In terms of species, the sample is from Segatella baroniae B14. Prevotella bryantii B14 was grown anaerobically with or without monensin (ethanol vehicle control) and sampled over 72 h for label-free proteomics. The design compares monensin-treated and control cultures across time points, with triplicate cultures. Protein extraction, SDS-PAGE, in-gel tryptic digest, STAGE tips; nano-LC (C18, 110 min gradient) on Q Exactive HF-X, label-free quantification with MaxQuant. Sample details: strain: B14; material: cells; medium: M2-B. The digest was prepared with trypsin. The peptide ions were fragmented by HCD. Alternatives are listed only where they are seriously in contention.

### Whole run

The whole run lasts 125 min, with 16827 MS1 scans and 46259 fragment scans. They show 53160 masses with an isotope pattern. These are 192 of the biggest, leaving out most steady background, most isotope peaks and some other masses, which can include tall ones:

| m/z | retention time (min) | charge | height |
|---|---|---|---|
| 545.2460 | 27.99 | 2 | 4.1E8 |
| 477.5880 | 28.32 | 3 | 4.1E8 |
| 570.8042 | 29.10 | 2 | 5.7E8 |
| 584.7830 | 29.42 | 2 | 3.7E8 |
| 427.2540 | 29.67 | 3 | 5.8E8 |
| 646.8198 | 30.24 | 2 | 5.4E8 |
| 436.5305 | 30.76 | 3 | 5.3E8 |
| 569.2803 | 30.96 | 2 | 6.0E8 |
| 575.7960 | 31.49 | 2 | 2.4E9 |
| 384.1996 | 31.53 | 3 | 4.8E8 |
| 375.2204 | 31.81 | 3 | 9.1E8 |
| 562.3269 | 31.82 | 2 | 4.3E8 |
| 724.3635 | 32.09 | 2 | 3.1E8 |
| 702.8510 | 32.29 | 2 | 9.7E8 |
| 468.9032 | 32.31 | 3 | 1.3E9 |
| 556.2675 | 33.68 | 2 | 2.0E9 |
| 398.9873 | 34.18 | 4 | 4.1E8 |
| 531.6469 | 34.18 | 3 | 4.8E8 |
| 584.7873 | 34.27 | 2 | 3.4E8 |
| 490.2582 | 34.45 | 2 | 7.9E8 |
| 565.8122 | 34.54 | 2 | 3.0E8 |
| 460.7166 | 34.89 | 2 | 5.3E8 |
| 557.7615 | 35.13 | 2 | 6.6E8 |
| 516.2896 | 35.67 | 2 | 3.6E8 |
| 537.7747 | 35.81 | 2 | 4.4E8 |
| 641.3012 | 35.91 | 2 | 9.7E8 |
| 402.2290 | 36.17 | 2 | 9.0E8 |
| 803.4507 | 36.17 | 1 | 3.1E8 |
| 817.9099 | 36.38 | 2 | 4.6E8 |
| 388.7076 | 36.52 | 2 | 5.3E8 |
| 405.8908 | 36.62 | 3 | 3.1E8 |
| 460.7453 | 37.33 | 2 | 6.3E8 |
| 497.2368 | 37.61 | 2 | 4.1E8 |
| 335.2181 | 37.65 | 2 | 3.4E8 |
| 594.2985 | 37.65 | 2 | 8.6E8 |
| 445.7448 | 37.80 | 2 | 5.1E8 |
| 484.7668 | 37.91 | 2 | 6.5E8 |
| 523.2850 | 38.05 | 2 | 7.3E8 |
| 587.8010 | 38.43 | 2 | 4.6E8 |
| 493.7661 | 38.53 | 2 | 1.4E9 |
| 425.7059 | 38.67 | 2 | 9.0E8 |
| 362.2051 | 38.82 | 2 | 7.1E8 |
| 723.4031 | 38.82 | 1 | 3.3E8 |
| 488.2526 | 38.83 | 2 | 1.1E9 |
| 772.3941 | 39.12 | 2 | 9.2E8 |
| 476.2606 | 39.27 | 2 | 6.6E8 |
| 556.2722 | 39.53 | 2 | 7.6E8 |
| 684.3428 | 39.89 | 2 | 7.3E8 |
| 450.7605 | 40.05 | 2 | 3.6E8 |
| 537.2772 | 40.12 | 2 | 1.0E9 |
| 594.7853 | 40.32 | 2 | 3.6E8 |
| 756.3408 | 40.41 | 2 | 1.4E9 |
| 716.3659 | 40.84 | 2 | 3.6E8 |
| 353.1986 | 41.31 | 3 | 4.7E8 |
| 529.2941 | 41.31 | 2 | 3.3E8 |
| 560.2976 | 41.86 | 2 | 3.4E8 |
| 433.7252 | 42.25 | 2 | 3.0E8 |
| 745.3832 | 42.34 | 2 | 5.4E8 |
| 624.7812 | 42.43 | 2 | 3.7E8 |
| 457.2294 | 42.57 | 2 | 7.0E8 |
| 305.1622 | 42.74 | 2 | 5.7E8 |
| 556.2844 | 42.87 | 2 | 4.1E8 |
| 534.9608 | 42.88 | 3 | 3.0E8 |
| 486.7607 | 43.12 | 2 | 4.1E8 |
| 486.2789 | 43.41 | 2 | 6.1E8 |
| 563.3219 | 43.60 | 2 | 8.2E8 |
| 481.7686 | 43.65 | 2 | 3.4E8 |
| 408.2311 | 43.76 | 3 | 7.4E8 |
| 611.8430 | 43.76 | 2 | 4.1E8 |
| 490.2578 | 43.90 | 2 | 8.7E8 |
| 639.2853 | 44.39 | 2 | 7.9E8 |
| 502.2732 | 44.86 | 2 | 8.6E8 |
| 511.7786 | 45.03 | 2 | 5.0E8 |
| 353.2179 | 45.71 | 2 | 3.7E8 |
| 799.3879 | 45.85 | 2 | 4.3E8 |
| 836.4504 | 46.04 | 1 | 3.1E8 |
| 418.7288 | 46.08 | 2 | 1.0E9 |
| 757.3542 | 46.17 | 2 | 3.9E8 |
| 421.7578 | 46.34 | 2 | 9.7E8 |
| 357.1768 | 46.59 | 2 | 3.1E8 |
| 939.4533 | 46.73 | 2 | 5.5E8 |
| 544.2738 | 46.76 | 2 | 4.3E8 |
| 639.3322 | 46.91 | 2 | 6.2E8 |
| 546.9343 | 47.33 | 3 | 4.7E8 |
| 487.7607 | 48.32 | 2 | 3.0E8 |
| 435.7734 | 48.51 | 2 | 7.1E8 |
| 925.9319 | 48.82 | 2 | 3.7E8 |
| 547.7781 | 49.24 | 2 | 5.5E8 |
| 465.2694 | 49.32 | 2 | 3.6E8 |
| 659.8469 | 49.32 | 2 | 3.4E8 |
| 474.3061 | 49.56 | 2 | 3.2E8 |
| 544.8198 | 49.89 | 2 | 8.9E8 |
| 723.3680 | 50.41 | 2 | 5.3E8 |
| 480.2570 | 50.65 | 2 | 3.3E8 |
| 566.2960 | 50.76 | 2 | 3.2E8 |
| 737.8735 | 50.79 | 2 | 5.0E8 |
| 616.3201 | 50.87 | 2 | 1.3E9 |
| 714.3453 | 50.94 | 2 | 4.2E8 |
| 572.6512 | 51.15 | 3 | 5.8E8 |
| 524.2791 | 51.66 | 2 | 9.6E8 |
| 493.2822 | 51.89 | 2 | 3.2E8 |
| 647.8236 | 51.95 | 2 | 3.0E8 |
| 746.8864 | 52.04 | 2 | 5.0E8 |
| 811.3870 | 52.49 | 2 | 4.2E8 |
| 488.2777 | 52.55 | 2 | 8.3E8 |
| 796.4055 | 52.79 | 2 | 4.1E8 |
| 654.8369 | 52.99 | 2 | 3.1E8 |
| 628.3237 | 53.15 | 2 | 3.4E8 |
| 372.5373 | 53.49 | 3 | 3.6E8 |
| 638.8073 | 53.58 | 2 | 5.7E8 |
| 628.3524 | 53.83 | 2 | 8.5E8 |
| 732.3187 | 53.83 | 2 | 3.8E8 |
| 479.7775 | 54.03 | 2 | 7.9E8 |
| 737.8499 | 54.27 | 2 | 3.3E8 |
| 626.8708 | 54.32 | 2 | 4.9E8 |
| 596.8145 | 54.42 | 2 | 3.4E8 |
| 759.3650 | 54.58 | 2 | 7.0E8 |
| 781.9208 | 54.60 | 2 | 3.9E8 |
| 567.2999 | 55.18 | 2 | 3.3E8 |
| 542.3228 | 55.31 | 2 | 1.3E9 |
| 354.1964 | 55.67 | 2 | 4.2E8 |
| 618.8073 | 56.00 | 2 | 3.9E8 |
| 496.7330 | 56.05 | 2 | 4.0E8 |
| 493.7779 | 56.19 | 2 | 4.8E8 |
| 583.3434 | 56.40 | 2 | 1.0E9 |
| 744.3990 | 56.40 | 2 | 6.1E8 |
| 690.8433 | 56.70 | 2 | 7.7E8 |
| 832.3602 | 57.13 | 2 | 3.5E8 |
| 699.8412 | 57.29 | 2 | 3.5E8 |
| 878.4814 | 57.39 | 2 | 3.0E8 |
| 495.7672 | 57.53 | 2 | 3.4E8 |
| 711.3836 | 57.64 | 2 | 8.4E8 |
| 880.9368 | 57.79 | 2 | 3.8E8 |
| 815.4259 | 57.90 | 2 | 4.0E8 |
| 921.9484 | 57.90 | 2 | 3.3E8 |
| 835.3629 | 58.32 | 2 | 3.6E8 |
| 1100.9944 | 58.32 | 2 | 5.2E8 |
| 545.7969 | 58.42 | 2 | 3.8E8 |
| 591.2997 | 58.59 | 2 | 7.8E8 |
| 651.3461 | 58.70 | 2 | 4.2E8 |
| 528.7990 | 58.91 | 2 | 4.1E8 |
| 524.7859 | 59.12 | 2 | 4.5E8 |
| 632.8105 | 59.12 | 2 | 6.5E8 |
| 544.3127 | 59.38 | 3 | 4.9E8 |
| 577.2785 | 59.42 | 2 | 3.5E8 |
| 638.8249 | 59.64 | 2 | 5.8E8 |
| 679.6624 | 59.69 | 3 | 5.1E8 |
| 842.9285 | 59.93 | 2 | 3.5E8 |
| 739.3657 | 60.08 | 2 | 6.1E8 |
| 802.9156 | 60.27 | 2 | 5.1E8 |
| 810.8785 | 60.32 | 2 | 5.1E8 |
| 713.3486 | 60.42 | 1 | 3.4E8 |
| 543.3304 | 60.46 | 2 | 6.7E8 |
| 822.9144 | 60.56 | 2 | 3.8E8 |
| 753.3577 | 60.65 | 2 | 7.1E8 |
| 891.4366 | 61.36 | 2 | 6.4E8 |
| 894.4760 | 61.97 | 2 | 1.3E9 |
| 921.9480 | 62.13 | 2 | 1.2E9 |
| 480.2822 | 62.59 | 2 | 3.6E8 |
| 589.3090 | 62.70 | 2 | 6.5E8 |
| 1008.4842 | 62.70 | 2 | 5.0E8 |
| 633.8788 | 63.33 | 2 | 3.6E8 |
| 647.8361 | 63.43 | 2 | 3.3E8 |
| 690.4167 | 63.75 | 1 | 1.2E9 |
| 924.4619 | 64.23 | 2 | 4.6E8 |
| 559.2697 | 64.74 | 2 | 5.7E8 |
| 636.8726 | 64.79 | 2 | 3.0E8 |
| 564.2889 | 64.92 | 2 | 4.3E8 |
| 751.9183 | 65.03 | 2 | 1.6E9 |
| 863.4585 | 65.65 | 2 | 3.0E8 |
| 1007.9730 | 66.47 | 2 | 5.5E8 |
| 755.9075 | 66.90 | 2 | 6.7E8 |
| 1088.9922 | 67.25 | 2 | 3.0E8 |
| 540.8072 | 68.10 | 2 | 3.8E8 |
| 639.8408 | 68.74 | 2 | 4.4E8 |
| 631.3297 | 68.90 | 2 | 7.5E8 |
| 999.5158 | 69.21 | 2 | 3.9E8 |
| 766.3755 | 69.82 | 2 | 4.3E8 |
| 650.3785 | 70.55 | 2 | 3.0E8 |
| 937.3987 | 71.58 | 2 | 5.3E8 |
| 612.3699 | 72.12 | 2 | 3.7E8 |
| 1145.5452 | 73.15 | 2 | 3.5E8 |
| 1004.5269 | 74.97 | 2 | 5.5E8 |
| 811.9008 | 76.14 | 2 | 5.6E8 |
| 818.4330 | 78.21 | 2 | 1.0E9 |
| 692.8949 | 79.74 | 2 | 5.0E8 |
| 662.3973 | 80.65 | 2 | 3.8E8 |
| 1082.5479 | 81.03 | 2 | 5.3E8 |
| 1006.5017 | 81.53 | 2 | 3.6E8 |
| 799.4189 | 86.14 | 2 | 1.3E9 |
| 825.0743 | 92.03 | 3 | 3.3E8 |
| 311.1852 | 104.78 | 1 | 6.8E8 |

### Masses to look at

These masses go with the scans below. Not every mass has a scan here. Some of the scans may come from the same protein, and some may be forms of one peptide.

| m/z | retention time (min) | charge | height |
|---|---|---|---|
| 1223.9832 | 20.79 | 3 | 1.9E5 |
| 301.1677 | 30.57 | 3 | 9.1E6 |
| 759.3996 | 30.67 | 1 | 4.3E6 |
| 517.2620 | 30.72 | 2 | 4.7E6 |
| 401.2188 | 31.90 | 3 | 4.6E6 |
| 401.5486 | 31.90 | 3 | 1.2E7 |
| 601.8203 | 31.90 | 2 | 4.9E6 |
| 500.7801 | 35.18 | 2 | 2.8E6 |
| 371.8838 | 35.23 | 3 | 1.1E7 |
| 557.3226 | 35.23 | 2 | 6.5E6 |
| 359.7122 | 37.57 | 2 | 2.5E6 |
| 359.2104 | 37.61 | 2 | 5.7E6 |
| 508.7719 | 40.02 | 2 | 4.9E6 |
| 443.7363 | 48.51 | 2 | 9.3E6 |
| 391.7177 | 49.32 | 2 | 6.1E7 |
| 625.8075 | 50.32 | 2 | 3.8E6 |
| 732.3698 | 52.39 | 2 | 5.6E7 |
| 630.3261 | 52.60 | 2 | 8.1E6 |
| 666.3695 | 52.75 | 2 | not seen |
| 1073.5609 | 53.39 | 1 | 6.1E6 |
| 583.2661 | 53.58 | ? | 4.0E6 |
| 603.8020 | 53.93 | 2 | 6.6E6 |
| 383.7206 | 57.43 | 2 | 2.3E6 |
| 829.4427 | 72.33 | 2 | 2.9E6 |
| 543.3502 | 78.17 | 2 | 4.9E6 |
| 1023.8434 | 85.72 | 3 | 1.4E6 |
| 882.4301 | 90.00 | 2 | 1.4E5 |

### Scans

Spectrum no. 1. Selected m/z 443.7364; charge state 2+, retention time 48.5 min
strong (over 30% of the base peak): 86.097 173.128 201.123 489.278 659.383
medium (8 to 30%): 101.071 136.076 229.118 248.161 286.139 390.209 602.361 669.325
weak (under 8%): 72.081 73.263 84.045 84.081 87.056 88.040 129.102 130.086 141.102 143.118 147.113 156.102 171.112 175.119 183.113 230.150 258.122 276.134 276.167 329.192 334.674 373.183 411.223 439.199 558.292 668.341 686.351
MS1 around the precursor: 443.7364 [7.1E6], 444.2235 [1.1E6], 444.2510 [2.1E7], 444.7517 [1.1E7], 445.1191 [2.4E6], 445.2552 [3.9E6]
Matches:
- SLQFYTK 99%
Peak annotations: 201.12 is b2; 173.13 is a2; 86.10 is imm. L/I; 248.16 is y2; 669.33 is y5-NH3; 136.08 is imm. Y; 101.07 is imm. Q; 411.22 is y3; 558.29 is y4; 686.35 is y5; 147.11 is y1; 183.11 is b2-H2O; 129.10 is y1-H2O; 668.34 is y5-H2O; 276.13 is internal QF; 84.08 is imm. K-NH3; 84.05 is imm. Q-NH3; 439.20 is internal QFY; 334.67 is y5-H2O++; 130.09 is y1-NH3; 230.15 is y2-H2O
Probable second peptide in the scan: DLGLVNTR, 2+, precursor 444.25. Ions: 175.12 is y1; 229.12 is b2; 276.17 is y2; 286.14 is b3; 390.21 is y3; 489.28 is y4; 602.36 is y5; 659.38 is y6

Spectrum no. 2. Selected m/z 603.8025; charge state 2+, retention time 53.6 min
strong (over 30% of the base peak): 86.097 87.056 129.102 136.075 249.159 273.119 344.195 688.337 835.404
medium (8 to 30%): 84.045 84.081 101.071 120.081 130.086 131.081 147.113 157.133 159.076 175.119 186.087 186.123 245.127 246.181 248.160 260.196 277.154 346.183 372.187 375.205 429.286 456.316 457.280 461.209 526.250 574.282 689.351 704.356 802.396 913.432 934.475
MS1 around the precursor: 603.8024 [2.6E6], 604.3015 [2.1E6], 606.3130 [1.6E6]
Matches:
- YIQYIYDTK 99%
Peak annotations: 86.10 is imm. L/I; 136.08 is imm. Y; 249.16 is a2; 129.10 is y1-H2O; 147.11 is y1; 84.08 is imm. K-NH3; 101.07 is imm. Q; 248.16 is y2; 130.09 is y1-NH3; 526.25 is y4; 84.05 is imm. Q-NH3; 277.15 is b2; 802.40 is y6; 913.43 is y7-NH3

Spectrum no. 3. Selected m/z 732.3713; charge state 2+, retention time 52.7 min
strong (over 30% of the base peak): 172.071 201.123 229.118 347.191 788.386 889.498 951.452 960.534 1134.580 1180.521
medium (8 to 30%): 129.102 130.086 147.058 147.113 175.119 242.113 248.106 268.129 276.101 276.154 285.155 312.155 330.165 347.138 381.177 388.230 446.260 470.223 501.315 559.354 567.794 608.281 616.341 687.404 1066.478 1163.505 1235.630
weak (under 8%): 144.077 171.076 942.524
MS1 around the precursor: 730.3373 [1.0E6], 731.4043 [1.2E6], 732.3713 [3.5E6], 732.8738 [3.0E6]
Matches: no peptide assigned
Part of the spectrum fits: NGLNDYGDDINVR, 2+, precursor 732.84. Ions: 172.07 is b2; 175.12 is y1; 285.16 is b3; 388.23 is y3; 501.32 is y4; 616.34 is y5; 788.39 is y7; 951.45 is y8; 1066.48 is y9; 1180.52 is y10

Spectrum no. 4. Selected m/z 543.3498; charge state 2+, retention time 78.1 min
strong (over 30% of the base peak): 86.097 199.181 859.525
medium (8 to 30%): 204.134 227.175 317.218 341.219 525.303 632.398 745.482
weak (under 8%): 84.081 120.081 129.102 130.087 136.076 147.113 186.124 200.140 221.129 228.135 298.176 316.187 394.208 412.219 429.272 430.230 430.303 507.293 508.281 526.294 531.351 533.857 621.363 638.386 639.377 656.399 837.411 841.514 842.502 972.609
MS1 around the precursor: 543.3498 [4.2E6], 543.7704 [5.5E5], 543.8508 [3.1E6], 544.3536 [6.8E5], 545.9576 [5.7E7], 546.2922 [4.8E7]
Matches:
- IINLTTLLGK 99%
Peak annotations: 86.10 is imm. L/I; 199.18 is a2; 859.53 is y8; 227.18 is b2; 632.40 is y6; 341.22 is b3; 317.22 is y3; 745.48 is y7; 204.13 is y2; 531.35 is y5; 228.14 is internal IN; 972.61 is y9; 430.30 is y4; 200.14 is internal IN-CO; 842.50 is y8-NH3; 298.18 is internal LTT-H2O; 147.11 is y1; 129.10 is y1-H2O; 656.40 is b6; 429.27 is internal LTTL; 638.39 is b6-H2O; 316.19 is internal LTT; 84.08 is imm. K-NH3; 841.51 is y8-H2O; 639.38 is b6-NH3; 130.09 is y1-NH3; 430.23 is internal NLTT; 186.12 is y2-H2O

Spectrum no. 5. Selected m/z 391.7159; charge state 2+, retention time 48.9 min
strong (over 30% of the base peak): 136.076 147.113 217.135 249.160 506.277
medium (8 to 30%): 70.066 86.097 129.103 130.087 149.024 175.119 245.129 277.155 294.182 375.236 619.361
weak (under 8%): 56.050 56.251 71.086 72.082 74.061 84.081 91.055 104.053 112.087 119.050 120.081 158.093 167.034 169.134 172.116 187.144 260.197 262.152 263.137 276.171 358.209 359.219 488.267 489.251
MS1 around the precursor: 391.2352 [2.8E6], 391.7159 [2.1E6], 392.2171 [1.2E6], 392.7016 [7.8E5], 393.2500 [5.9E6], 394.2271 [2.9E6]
Matches: no peptide assigned

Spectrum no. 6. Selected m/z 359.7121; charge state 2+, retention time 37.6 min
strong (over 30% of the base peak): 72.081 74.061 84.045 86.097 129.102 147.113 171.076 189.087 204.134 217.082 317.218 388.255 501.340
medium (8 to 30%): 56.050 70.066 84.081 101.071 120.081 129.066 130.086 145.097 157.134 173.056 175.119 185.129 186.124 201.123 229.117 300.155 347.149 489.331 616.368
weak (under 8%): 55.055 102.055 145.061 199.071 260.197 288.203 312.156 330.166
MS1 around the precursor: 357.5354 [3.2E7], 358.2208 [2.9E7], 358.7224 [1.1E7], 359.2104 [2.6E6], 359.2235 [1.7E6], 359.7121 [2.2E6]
Matches:
- TDLALGK with an M+1 precursor 99%
Peak annotations: 74.06 is a1; 86.10 is imm. L/I; 204.13 is y2; 317.22 is y3; 217.08 is b2; 189.09 is a2; 388.26 is y4; 501.34 is y5; 129.10 is y1-H2O; 147.11 is y1; 84.08 is imm. K-NH3; 300.16 is internal DLA; 201.12 is internal DL-CO; 616.37 is y6; 185.13 is internal LA; 186.12 is y2-H2O; 229.12 is internal DL; 130.09 is y1-NH3; 157.13 is internal LA-CO; 330.17 is b3; 199.07 is b2-H2O; 312.16 is b3-H2O

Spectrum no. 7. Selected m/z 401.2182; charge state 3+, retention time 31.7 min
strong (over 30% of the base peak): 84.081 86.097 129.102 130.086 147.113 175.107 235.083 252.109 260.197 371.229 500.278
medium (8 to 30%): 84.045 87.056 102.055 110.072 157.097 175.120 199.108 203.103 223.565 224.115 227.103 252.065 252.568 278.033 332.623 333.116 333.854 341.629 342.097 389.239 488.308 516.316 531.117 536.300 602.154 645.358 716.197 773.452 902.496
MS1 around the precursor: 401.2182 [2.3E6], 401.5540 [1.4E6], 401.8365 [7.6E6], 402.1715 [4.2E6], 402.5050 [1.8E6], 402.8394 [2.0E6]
Matches:
- TTPEKEELVR 99%
Peak annotations: 84.08 is imm. K-NH3; 86.10 is imm. L/I; 500.28 is y8++; 175.11 is a2; 773.45 is y6; 645.36 is y5; 902.50 is y7; 333.85 is y8+++; 203.10 is b2; 102.06 is imm. E; 516.32 is y4; 175.12 is y1; 84.05 is imm. E-H2O

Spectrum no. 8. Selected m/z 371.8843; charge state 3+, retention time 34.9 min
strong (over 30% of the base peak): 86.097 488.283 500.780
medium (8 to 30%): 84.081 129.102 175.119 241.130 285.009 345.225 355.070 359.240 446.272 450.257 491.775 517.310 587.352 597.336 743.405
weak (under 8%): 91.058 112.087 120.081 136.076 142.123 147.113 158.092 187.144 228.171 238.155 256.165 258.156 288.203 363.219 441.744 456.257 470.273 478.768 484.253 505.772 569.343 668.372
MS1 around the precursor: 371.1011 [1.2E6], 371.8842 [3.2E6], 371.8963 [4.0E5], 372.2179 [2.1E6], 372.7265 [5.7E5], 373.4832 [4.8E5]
Matches:
- LTRPEATGLR 99%
Peak annotations: 500.78 is y9++; 86.10 is imm. L/I; 175.12 is y1; 491.78 is y9-H2O++; 743.41 is y7; 450.26 is y8++; 345.23 is y3; 446.27 is y4; 597.34 is b5; 517.31 is y5; 258.16 is internal TR; 158.09 is y1-NH3; 484.25 is internal TRPE; 288.20 is y2; 668.37 is b6; 187.14 is a2; 441.74 is y8-NH3++; 112.09 is imm. R-NH3; 569.34 is a5

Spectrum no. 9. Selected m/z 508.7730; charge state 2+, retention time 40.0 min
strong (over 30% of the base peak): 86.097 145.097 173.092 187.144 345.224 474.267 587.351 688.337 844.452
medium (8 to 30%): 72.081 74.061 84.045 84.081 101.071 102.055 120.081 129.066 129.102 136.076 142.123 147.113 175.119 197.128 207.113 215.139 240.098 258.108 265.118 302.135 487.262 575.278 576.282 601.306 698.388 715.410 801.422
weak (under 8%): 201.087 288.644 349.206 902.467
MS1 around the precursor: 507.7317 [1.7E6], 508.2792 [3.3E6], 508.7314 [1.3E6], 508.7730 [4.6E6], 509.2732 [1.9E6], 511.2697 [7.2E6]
Matches:
- TAEQIEGIR 99%
Peak annotations: 86.10 is imm. L/I; 145.10 is a2; 173.09 is b2; 474.27 is y4; 587.35 is y5; 345.22 is y3; 844.45 is y7; 715.41 is y6; 175.12 is y1; 74.06 is a1; 101.07 is imm. Q; 240.10 is internal EQ-H2O; 84.05 is imm. E-H2O; 102.06 is imm. E; 258.11 is internal EQ; 302.14 is b3; 698.39 is y6-NH3; 201.09 is internal AE; 349.21 is y6-H2O++
Probable second peptide in the scan: ITISNPTNR, 2+, precursor 508.28. Ions: 215.14 is b2; 487.26 is y4; 601.31 is y5; 688.34 is y6; 801.42 is y7; 902.47 is y8

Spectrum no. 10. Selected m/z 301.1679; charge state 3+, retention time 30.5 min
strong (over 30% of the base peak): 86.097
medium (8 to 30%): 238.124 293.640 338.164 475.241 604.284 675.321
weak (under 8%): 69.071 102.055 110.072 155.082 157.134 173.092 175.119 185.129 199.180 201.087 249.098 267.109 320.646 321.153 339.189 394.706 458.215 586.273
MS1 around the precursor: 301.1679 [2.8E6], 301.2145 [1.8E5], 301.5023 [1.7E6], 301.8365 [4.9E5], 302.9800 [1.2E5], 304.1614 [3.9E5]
Matches:
- IIAEHYR 99%
Peak annotations: 86.10 is imm. L/I; 238.12 is y3++; 338.16 is y5++; 475.24 is y3; 675.32 is y5; 604.28 is y4; 293.64 is y4-H2O++; 157.13 is internal IA-CO; 199.18 is a2; 173.09 is internal AE-CO; 175.12 is y1; 110.07 is imm. H; 185.13 is internal IA; 394.71 is y6++; 102.06 is imm. E; 201.09 is internal AE; 249.10 is internal EH-H2O; 321.15 is y2-NH3; 267.11 is internal EH; 586.27 is y4-H2O; 458.22 is y3-NH3

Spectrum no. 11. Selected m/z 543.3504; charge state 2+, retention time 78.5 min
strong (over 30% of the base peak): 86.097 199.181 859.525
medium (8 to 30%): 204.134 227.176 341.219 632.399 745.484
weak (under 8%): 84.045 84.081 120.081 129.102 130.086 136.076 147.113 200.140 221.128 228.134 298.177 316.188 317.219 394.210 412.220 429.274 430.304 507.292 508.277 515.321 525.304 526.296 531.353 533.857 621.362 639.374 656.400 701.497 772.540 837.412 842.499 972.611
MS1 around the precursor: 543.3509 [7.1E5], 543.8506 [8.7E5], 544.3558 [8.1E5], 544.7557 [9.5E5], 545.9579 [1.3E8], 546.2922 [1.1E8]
The same precursor as scan 4 and at about the same time. Shared peaks include that scan's y2, y3, y4, y5, y6, y7, y8 and y9.
Matches:
- IINLTTLLGK 99%
Peak annotations: 86.10 is imm. L/I; 199.18 is a2; 859.53 is y8; 632.40 is y6; 227.18 is b2; 341.22 is b3; 745.48 is y7; 204.13 is y2; 317.22 is y3; 531.35 is y5; 228.13 is internal IN; 972.61 is y9; 129.10 is y1-H2O; 147.11 is y1; 430.30 is y4; 200.14 is internal IN-CO; 842.50 is y8-NH3; 84.08 is imm. K-NH3; 298.18 is internal LTT-H2O; 656.40 is b6; 130.09 is y1-NH3; 639.37 is b6-NH3; 429.27 is internal LTTL; 316.19 is internal LTT

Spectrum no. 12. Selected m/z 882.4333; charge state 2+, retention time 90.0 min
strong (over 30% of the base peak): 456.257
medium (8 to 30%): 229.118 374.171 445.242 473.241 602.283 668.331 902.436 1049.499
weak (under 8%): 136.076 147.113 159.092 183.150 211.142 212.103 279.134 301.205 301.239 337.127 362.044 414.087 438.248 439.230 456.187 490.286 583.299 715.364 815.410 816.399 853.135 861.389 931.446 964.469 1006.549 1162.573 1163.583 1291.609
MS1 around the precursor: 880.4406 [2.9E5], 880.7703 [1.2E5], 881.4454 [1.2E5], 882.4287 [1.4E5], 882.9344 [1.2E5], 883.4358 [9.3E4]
Matches:
- (-17.03)-QYVVELFSFPDPPSR 99%
Peak annotations: 456.26 is y4; 602.28 is b5; 473.24 is b4; 1049.50 is y9; 374.17 is b3; 902.44 is y8; 668.33 is y6; 229.12 is internal VE; 445.24 is a4; 1163.58 is y10 isotope; 715.36 is b6; 1291.61 is y11; 815.41 is y7; 1162.57 is y10; 136.08 is imm. Y; 439.23 is y4-NH3; 931.45 is b8-H2O; 438.25 is y4-H2O

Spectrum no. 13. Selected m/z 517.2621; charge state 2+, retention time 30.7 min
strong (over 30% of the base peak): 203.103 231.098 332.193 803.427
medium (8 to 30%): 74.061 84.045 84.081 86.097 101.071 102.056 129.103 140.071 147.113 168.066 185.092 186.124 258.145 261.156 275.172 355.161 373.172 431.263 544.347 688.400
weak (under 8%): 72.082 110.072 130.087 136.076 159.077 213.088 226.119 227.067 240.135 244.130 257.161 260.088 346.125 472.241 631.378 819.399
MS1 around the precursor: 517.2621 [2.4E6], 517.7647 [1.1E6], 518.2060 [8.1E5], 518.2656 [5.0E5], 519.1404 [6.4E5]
Matches:
- TEDGSLVANK 99%
Peak annotations: 203.10 is a2; 803.43 is y8; 231.10 is b2; 332.19 is y3; 74.06 is a1; 688.40 is y7; 129.10 is y1-H2O; 261.16 is y2; 431.26 is y4; 147.11 is y1; 258.15 is internal GSL; 84.05 is imm. E-H2O; 373.17 is internal DGSL; 544.35 is y5; 102.06 is imm. E; 84.08 is imm. K-NH3; 86.10 is imm. L/I; 346.13 is b3; 260.09 is internal DGS; 631.38 is y6; 213.09 is b2-H2O; 72.08 is imm. V; 130.09 is y1-NH3; 240.14 is internal GSL-H2O; 244.13 is y2-NH3

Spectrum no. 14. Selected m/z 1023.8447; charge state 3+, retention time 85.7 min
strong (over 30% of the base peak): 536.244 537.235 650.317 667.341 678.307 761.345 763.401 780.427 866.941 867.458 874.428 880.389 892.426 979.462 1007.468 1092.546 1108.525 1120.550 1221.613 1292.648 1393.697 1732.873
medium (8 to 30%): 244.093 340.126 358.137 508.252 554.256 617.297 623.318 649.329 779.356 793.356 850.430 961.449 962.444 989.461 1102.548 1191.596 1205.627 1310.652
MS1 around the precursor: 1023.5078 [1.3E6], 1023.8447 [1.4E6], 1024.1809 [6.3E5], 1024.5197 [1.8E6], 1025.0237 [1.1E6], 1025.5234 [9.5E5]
Matches: none found

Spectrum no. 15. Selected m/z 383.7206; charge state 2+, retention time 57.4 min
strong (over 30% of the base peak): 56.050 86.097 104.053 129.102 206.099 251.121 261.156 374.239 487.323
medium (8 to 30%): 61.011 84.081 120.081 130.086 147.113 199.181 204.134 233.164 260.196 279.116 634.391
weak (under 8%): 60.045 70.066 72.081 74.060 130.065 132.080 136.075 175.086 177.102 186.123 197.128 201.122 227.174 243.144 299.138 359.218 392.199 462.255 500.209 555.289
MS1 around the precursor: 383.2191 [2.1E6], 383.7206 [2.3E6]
Matches:
- MFIIGGK with an M+1 precursor 99%
Peak annotations: 261.16 is y3; 251.12 is a2; 104.05 is imm. M; 374.24 is y4; 487.32 is y5; 86.10 is imm. L/I; 129.10 is y1-H2O; 634.39 is y6; 279.12 is b2; 84.08 is imm. K-NH3; 120.08 is imm. F; 147.11 is y1; 204.13 is y2; 130.09 is y1-NH3; 199.18 is internal II-CO; 227.17 is internal II; 186.12 is y2-H2O; 243.14 is y3-H2O; 392.20 is b3

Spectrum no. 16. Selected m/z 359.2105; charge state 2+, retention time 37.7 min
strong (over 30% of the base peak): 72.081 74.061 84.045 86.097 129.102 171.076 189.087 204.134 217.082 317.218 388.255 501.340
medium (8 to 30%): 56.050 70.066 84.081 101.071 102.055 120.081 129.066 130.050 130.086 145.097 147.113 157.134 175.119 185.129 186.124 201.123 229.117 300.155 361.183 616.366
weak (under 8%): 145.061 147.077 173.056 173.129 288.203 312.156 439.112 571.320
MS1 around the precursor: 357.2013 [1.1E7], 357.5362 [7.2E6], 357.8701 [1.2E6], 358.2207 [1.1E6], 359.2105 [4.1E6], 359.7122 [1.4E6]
Matches:
- TDLALGK 99%
Peak annotations: 86.10 is imm. L/I; 74.06 is a1; 204.13 is y2; 217.08 is b2; 317.22 is y3; 129.10 is y1-H2O; 189.09 is a2; 388.26 is y4; 501.34 is y5; 147.11 is y1; 84.08 is imm. K-NH3; 201.12 is internal DL-CO; 300.16 is internal DLA; 186.12 is y2-H2O; 616.37 is y6; 185.13 is internal LA; 229.12 is internal DL; 157.13 is internal LA-CO; 130.09 is y1-NH3; 312.16 is b3-H2O

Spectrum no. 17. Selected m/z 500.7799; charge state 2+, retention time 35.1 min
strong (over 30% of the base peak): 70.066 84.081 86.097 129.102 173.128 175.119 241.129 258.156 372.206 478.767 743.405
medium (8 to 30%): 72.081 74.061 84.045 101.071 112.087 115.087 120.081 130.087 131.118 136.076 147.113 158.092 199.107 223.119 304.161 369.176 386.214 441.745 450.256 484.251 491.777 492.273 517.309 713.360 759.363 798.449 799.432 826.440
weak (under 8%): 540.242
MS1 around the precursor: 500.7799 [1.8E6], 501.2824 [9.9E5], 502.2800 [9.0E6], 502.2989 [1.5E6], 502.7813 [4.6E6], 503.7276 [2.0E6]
Relative to scan 8, the neutral mass is about 113.09 Da lighter. The peaks in common include that scan's y1, y5, y7 and y8++. Moved by the same mass: that scan's b5 to 484.25 (b4 here).
Matches:
- TRPEATGLR 99%
Peak annotations: 743.41 is y7; 241.13 is b2-NH3; 86.10 is imm. L/I; 175.12 is y1; 372.21 is y7++; 70.07 is imm. P; 258.16 is b2; 713.36 is b7; 517.31 is y5; 798.45 is a8; 158.09 is y1-NH3; 491.78 is p-H2O++; 74.06 is a1; 826.44 is b8; 441.75 is y8-NH3++; 484.25 is b4; 450.26 is y8++; 84.05 is imm. E-H2O; 112.09 is imm. R-NH3

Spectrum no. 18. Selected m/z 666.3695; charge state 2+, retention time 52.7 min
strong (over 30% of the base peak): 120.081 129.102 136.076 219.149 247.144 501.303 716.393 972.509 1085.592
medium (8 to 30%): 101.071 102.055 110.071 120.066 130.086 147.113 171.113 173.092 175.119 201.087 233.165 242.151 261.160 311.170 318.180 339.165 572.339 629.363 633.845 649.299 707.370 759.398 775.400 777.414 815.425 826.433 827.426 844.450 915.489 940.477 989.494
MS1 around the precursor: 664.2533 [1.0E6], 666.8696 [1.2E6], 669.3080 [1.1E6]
Matches:
- VFLGAQSGAPGSIK 99%
Peak annotations: 501.30 is y5; 219.15 is a2; 972.51 is y11; 247.14 is b2; 716.39 is y8; 120.08 is imm. F; 129.10 is y1-H2O; 1085.59 is y12; 629.36 is y7; 147.11 is y1; 844.45 is y9; 827.43 is y9-NH3; 915.49 is y10; 171.11 is internal LG; 130.09 is y1-NH3; 233.17 is internal FL-CO; 101.07 is imm. Q; 261.16 is internal FL; 572.34 is y6; 318.18 is internal FLG; 826.43 is y9-H2O; 242.15 is internal LGA

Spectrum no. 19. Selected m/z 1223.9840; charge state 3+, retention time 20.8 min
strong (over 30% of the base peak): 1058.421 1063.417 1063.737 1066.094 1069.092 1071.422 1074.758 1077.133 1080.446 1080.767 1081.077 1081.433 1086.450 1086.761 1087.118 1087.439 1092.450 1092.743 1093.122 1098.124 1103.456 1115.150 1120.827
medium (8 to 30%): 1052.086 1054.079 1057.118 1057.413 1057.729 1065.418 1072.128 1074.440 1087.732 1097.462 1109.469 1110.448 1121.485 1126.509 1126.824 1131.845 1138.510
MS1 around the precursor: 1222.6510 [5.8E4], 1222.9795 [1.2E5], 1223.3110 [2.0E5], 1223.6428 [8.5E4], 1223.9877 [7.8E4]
Matches: unassigned

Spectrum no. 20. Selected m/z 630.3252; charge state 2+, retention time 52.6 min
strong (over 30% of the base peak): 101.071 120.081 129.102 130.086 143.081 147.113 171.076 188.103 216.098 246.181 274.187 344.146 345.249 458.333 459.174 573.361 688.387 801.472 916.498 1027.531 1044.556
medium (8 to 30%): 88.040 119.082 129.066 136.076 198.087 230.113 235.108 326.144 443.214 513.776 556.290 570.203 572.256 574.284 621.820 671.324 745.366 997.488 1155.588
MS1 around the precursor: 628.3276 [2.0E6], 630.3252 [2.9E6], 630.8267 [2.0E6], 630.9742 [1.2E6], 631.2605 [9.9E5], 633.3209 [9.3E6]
Matches:
- NTQDIDDIVVK 99%
Peak annotations: 916.50 is y8; 188.10 is a2; 688.39 is y6; 147.11 is y1; 246.18 is y2; 101.07 is imm. Q; 216.10 is b2; 801.47 is y7; 345.25 is y3; 1027.53 is y9-NH3; 459.17 is internal DIDD; 1044.56 is y9; 129.10 is y1-H2O; 458.33 is y4; 573.36 is y5; 130.09 is y1-NH3; 344.15 is internal DID; 88.04 is imm. D; 513.78 is y9-H2O++; 198.09 is b2-H2O; 443.21 is internal DDIV; 230.11 is internal TQ; 326.14 is b3-H2O

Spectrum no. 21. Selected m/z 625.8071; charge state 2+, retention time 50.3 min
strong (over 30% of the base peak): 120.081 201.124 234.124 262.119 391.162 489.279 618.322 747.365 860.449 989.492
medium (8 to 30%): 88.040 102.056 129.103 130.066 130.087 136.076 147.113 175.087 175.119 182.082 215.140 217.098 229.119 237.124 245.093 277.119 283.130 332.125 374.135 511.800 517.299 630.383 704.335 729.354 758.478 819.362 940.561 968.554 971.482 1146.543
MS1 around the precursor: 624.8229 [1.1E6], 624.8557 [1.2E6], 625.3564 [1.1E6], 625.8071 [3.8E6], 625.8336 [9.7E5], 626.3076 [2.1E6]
Matches:
- NFEIEEGGTVR 90%
Peak annotations: 234.12 is a2; 747.37 is y7; 860.45 is y8; 989.49 is y9; 262.12 is b2; 391.16 is b3; 120.08 is imm. F; 618.32 is y6; 489.28 is y5; 201.12 is internal TV; 175.12 is y1; 245.09 is b2-NH3; 971.48 is y9-H2O; 819.36 is b7; 102.06 is imm. E; 374.14 is b3-NH3; 277.12 is internal FE; 729.35 is y7-H2O

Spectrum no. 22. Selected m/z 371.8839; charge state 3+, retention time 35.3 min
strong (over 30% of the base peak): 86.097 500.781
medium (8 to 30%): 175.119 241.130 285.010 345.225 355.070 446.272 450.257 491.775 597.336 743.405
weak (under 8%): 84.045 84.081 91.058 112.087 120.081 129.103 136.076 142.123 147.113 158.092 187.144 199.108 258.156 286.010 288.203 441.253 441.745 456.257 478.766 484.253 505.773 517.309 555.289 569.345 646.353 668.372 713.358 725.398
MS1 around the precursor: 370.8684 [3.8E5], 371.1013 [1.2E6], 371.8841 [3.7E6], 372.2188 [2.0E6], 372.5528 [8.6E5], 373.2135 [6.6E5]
The same precursor as scan 8 and at about the same time. The peaks in common include that scan's y1, y2, y3, y4, y5, y7, y8++ and y9++.
Matches:
- LTRPEATGLR 99%
Peak annotations: 500.78 is y9++; 86.10 is imm. L/I; 491.78 is y9-H2O++; 743.41 is y7; 450.26 is y8++; 345.23 is y3; 175.12 is y1; 446.27 is y4; 597.34 is b5; 517.31 is y5; 258.16 is internal TR; 158.09 is y1-NH3; 484.25 is internal TRPE; 187.14 is a2; 668.37 is b6; 441.75 is y8-NH3++; 84.05 is imm. E-H2O; 112.09 is imm. R-NH3; 288.20 is y2; 725.40 is y7-H2O; 569.35 is a5; 646.35 is y6; 441.25 is y8-H2O++

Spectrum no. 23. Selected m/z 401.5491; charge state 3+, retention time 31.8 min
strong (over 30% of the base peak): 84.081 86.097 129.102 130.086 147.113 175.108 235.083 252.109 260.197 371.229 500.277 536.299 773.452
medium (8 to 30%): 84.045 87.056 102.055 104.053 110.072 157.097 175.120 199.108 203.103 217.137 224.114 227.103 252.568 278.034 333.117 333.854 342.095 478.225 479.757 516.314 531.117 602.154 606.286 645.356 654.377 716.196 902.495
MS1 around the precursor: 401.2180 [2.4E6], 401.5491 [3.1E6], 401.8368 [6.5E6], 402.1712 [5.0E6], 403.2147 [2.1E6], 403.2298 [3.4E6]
Matches:
- TTPEKEELVR with an M+1 precursor 90%
Peak annotations: 84.08 is imm. K-NH3; 86.10 is imm. L/I; 500.28 is y8++; 773.45 is y6; 175.11 is a2; 645.36 is y5; 175.12 is y1; 902.50 is y7; 102.06 is imm. E; 203.10 is b2; 516.31 is y4; 333.85 is y8+++; 84.05 is imm. E-H2O

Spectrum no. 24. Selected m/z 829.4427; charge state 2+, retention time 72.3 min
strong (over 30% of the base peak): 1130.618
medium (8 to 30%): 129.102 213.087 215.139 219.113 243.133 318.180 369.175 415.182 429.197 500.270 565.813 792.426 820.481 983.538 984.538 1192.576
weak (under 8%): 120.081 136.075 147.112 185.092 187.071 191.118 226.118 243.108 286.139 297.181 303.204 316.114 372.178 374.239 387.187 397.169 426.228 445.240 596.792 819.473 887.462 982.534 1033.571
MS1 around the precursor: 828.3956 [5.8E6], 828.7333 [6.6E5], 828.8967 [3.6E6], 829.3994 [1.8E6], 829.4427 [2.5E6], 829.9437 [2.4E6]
Matches:
- IEEGVPGAISFLSNPK 99%
Peak annotations: 1130.62 is y11; 243.13 is b2; 565.81 is y11++; 429.20 is b4; 415.18 is internal EEGV; 792.43 is y7; 129.10 is y1-H2O; 215.14 is a2; 286.14 is internal EGV; 120.08 is imm. F; 316.11 is internal EEG; 147.11 is y1; 1033.57 is y10; 445.24 is y4; 187.07 is internal EG; 372.18 is b3; 226.12 is internal PGA

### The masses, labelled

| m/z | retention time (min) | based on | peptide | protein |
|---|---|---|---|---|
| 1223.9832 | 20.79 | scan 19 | not assigned | - |
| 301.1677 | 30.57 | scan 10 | IIAEHYR | Glyoxalase family protein (D8DUG5) |
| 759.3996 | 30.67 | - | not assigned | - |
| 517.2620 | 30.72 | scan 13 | TEDGSLVANK | Putative lipoprotein (D8DWE7) |
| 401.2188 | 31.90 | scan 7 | TTPEKEELVR | map |
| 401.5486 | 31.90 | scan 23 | TTPEKEELVR with an M+1 precursor | map |
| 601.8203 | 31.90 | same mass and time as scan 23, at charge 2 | TTPEKEELVR with an M+1 precursor | map |
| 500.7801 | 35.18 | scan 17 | TRPEATGLR | Glyoxalase family protein (D8DUG5) |
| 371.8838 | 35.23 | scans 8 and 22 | LTRPEATGLR | Glyoxalase family protein (D8DUG5) |
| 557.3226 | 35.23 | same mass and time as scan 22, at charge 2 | LTRPEATGLR | Glyoxalase family protein (D8DUG5) |
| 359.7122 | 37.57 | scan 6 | TDLALGK with an M+1 precursor | Glyoxalase family protein (D8DUG5) |
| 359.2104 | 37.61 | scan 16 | TDLALGK | Glyoxalase family protein (D8DUG5) |
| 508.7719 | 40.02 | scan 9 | TAEQIEGIR | map |
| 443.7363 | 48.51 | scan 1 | SLQFYTK | Glyoxalase family protein (D8DUG5) |
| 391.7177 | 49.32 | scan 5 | not assigned | - |
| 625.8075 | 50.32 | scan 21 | NFEIEEGGTVR | Putative lipoprotein (D8DWE7) |
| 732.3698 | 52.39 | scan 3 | not assigned | - |
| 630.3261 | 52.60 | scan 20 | NTQDIDDIVVK | map |
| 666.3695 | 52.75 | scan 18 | VFLGAQSGAPGSIK | lpxD |
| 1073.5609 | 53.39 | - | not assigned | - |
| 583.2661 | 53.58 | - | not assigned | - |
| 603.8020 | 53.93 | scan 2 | YIQYIYDTK | lpxD |
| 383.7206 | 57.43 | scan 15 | MFIIGGK with an M+1 precursor | map |
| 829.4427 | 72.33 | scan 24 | IEEGVPGAISFLSNPK | lpxD |
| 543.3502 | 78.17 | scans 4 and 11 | IINLTTLLGK | Putative lipoprotein (D8DWE7) |
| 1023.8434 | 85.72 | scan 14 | not assigned | - |
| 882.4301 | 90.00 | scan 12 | (-17.03)-QYVVELFSFPDPPSR | Glyoxalase family protein (D8DUG5) |

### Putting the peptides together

- Scans 1, 6, 8, 10, 12, 16, 17 and 22: 6 peptides of Glyoxalase family protein (PBR_0445, D8DUG5, Segatella baroniae). These scans cover residues 20-26, 32-38 and 46-77 of its 129 residues.
- Scans 2, 18 and 24: 3 peptides of UDP-3-O-acylglucosamine N-acyltransferase (lpxD, D8DWV1, Segatella baroniae). These scans cover residues 30-54 and 287-300 of its 348 residues.
- Scans 4, 11, 13 and 21: 3 peptides of Putative lipoprotein (PBR_1979, D8DWE7, Segatella baroniae). These scans cover residues 99-118 and 125-135 of its 197 residues.
- Scans 7, 9, 15, 20 and 23: 4 peptides of Methionine aminopeptidase (map, D8DXX3, Segatella baroniae). These scans cover residues 41-49, 71-81 and 145-161 of its 287 residues.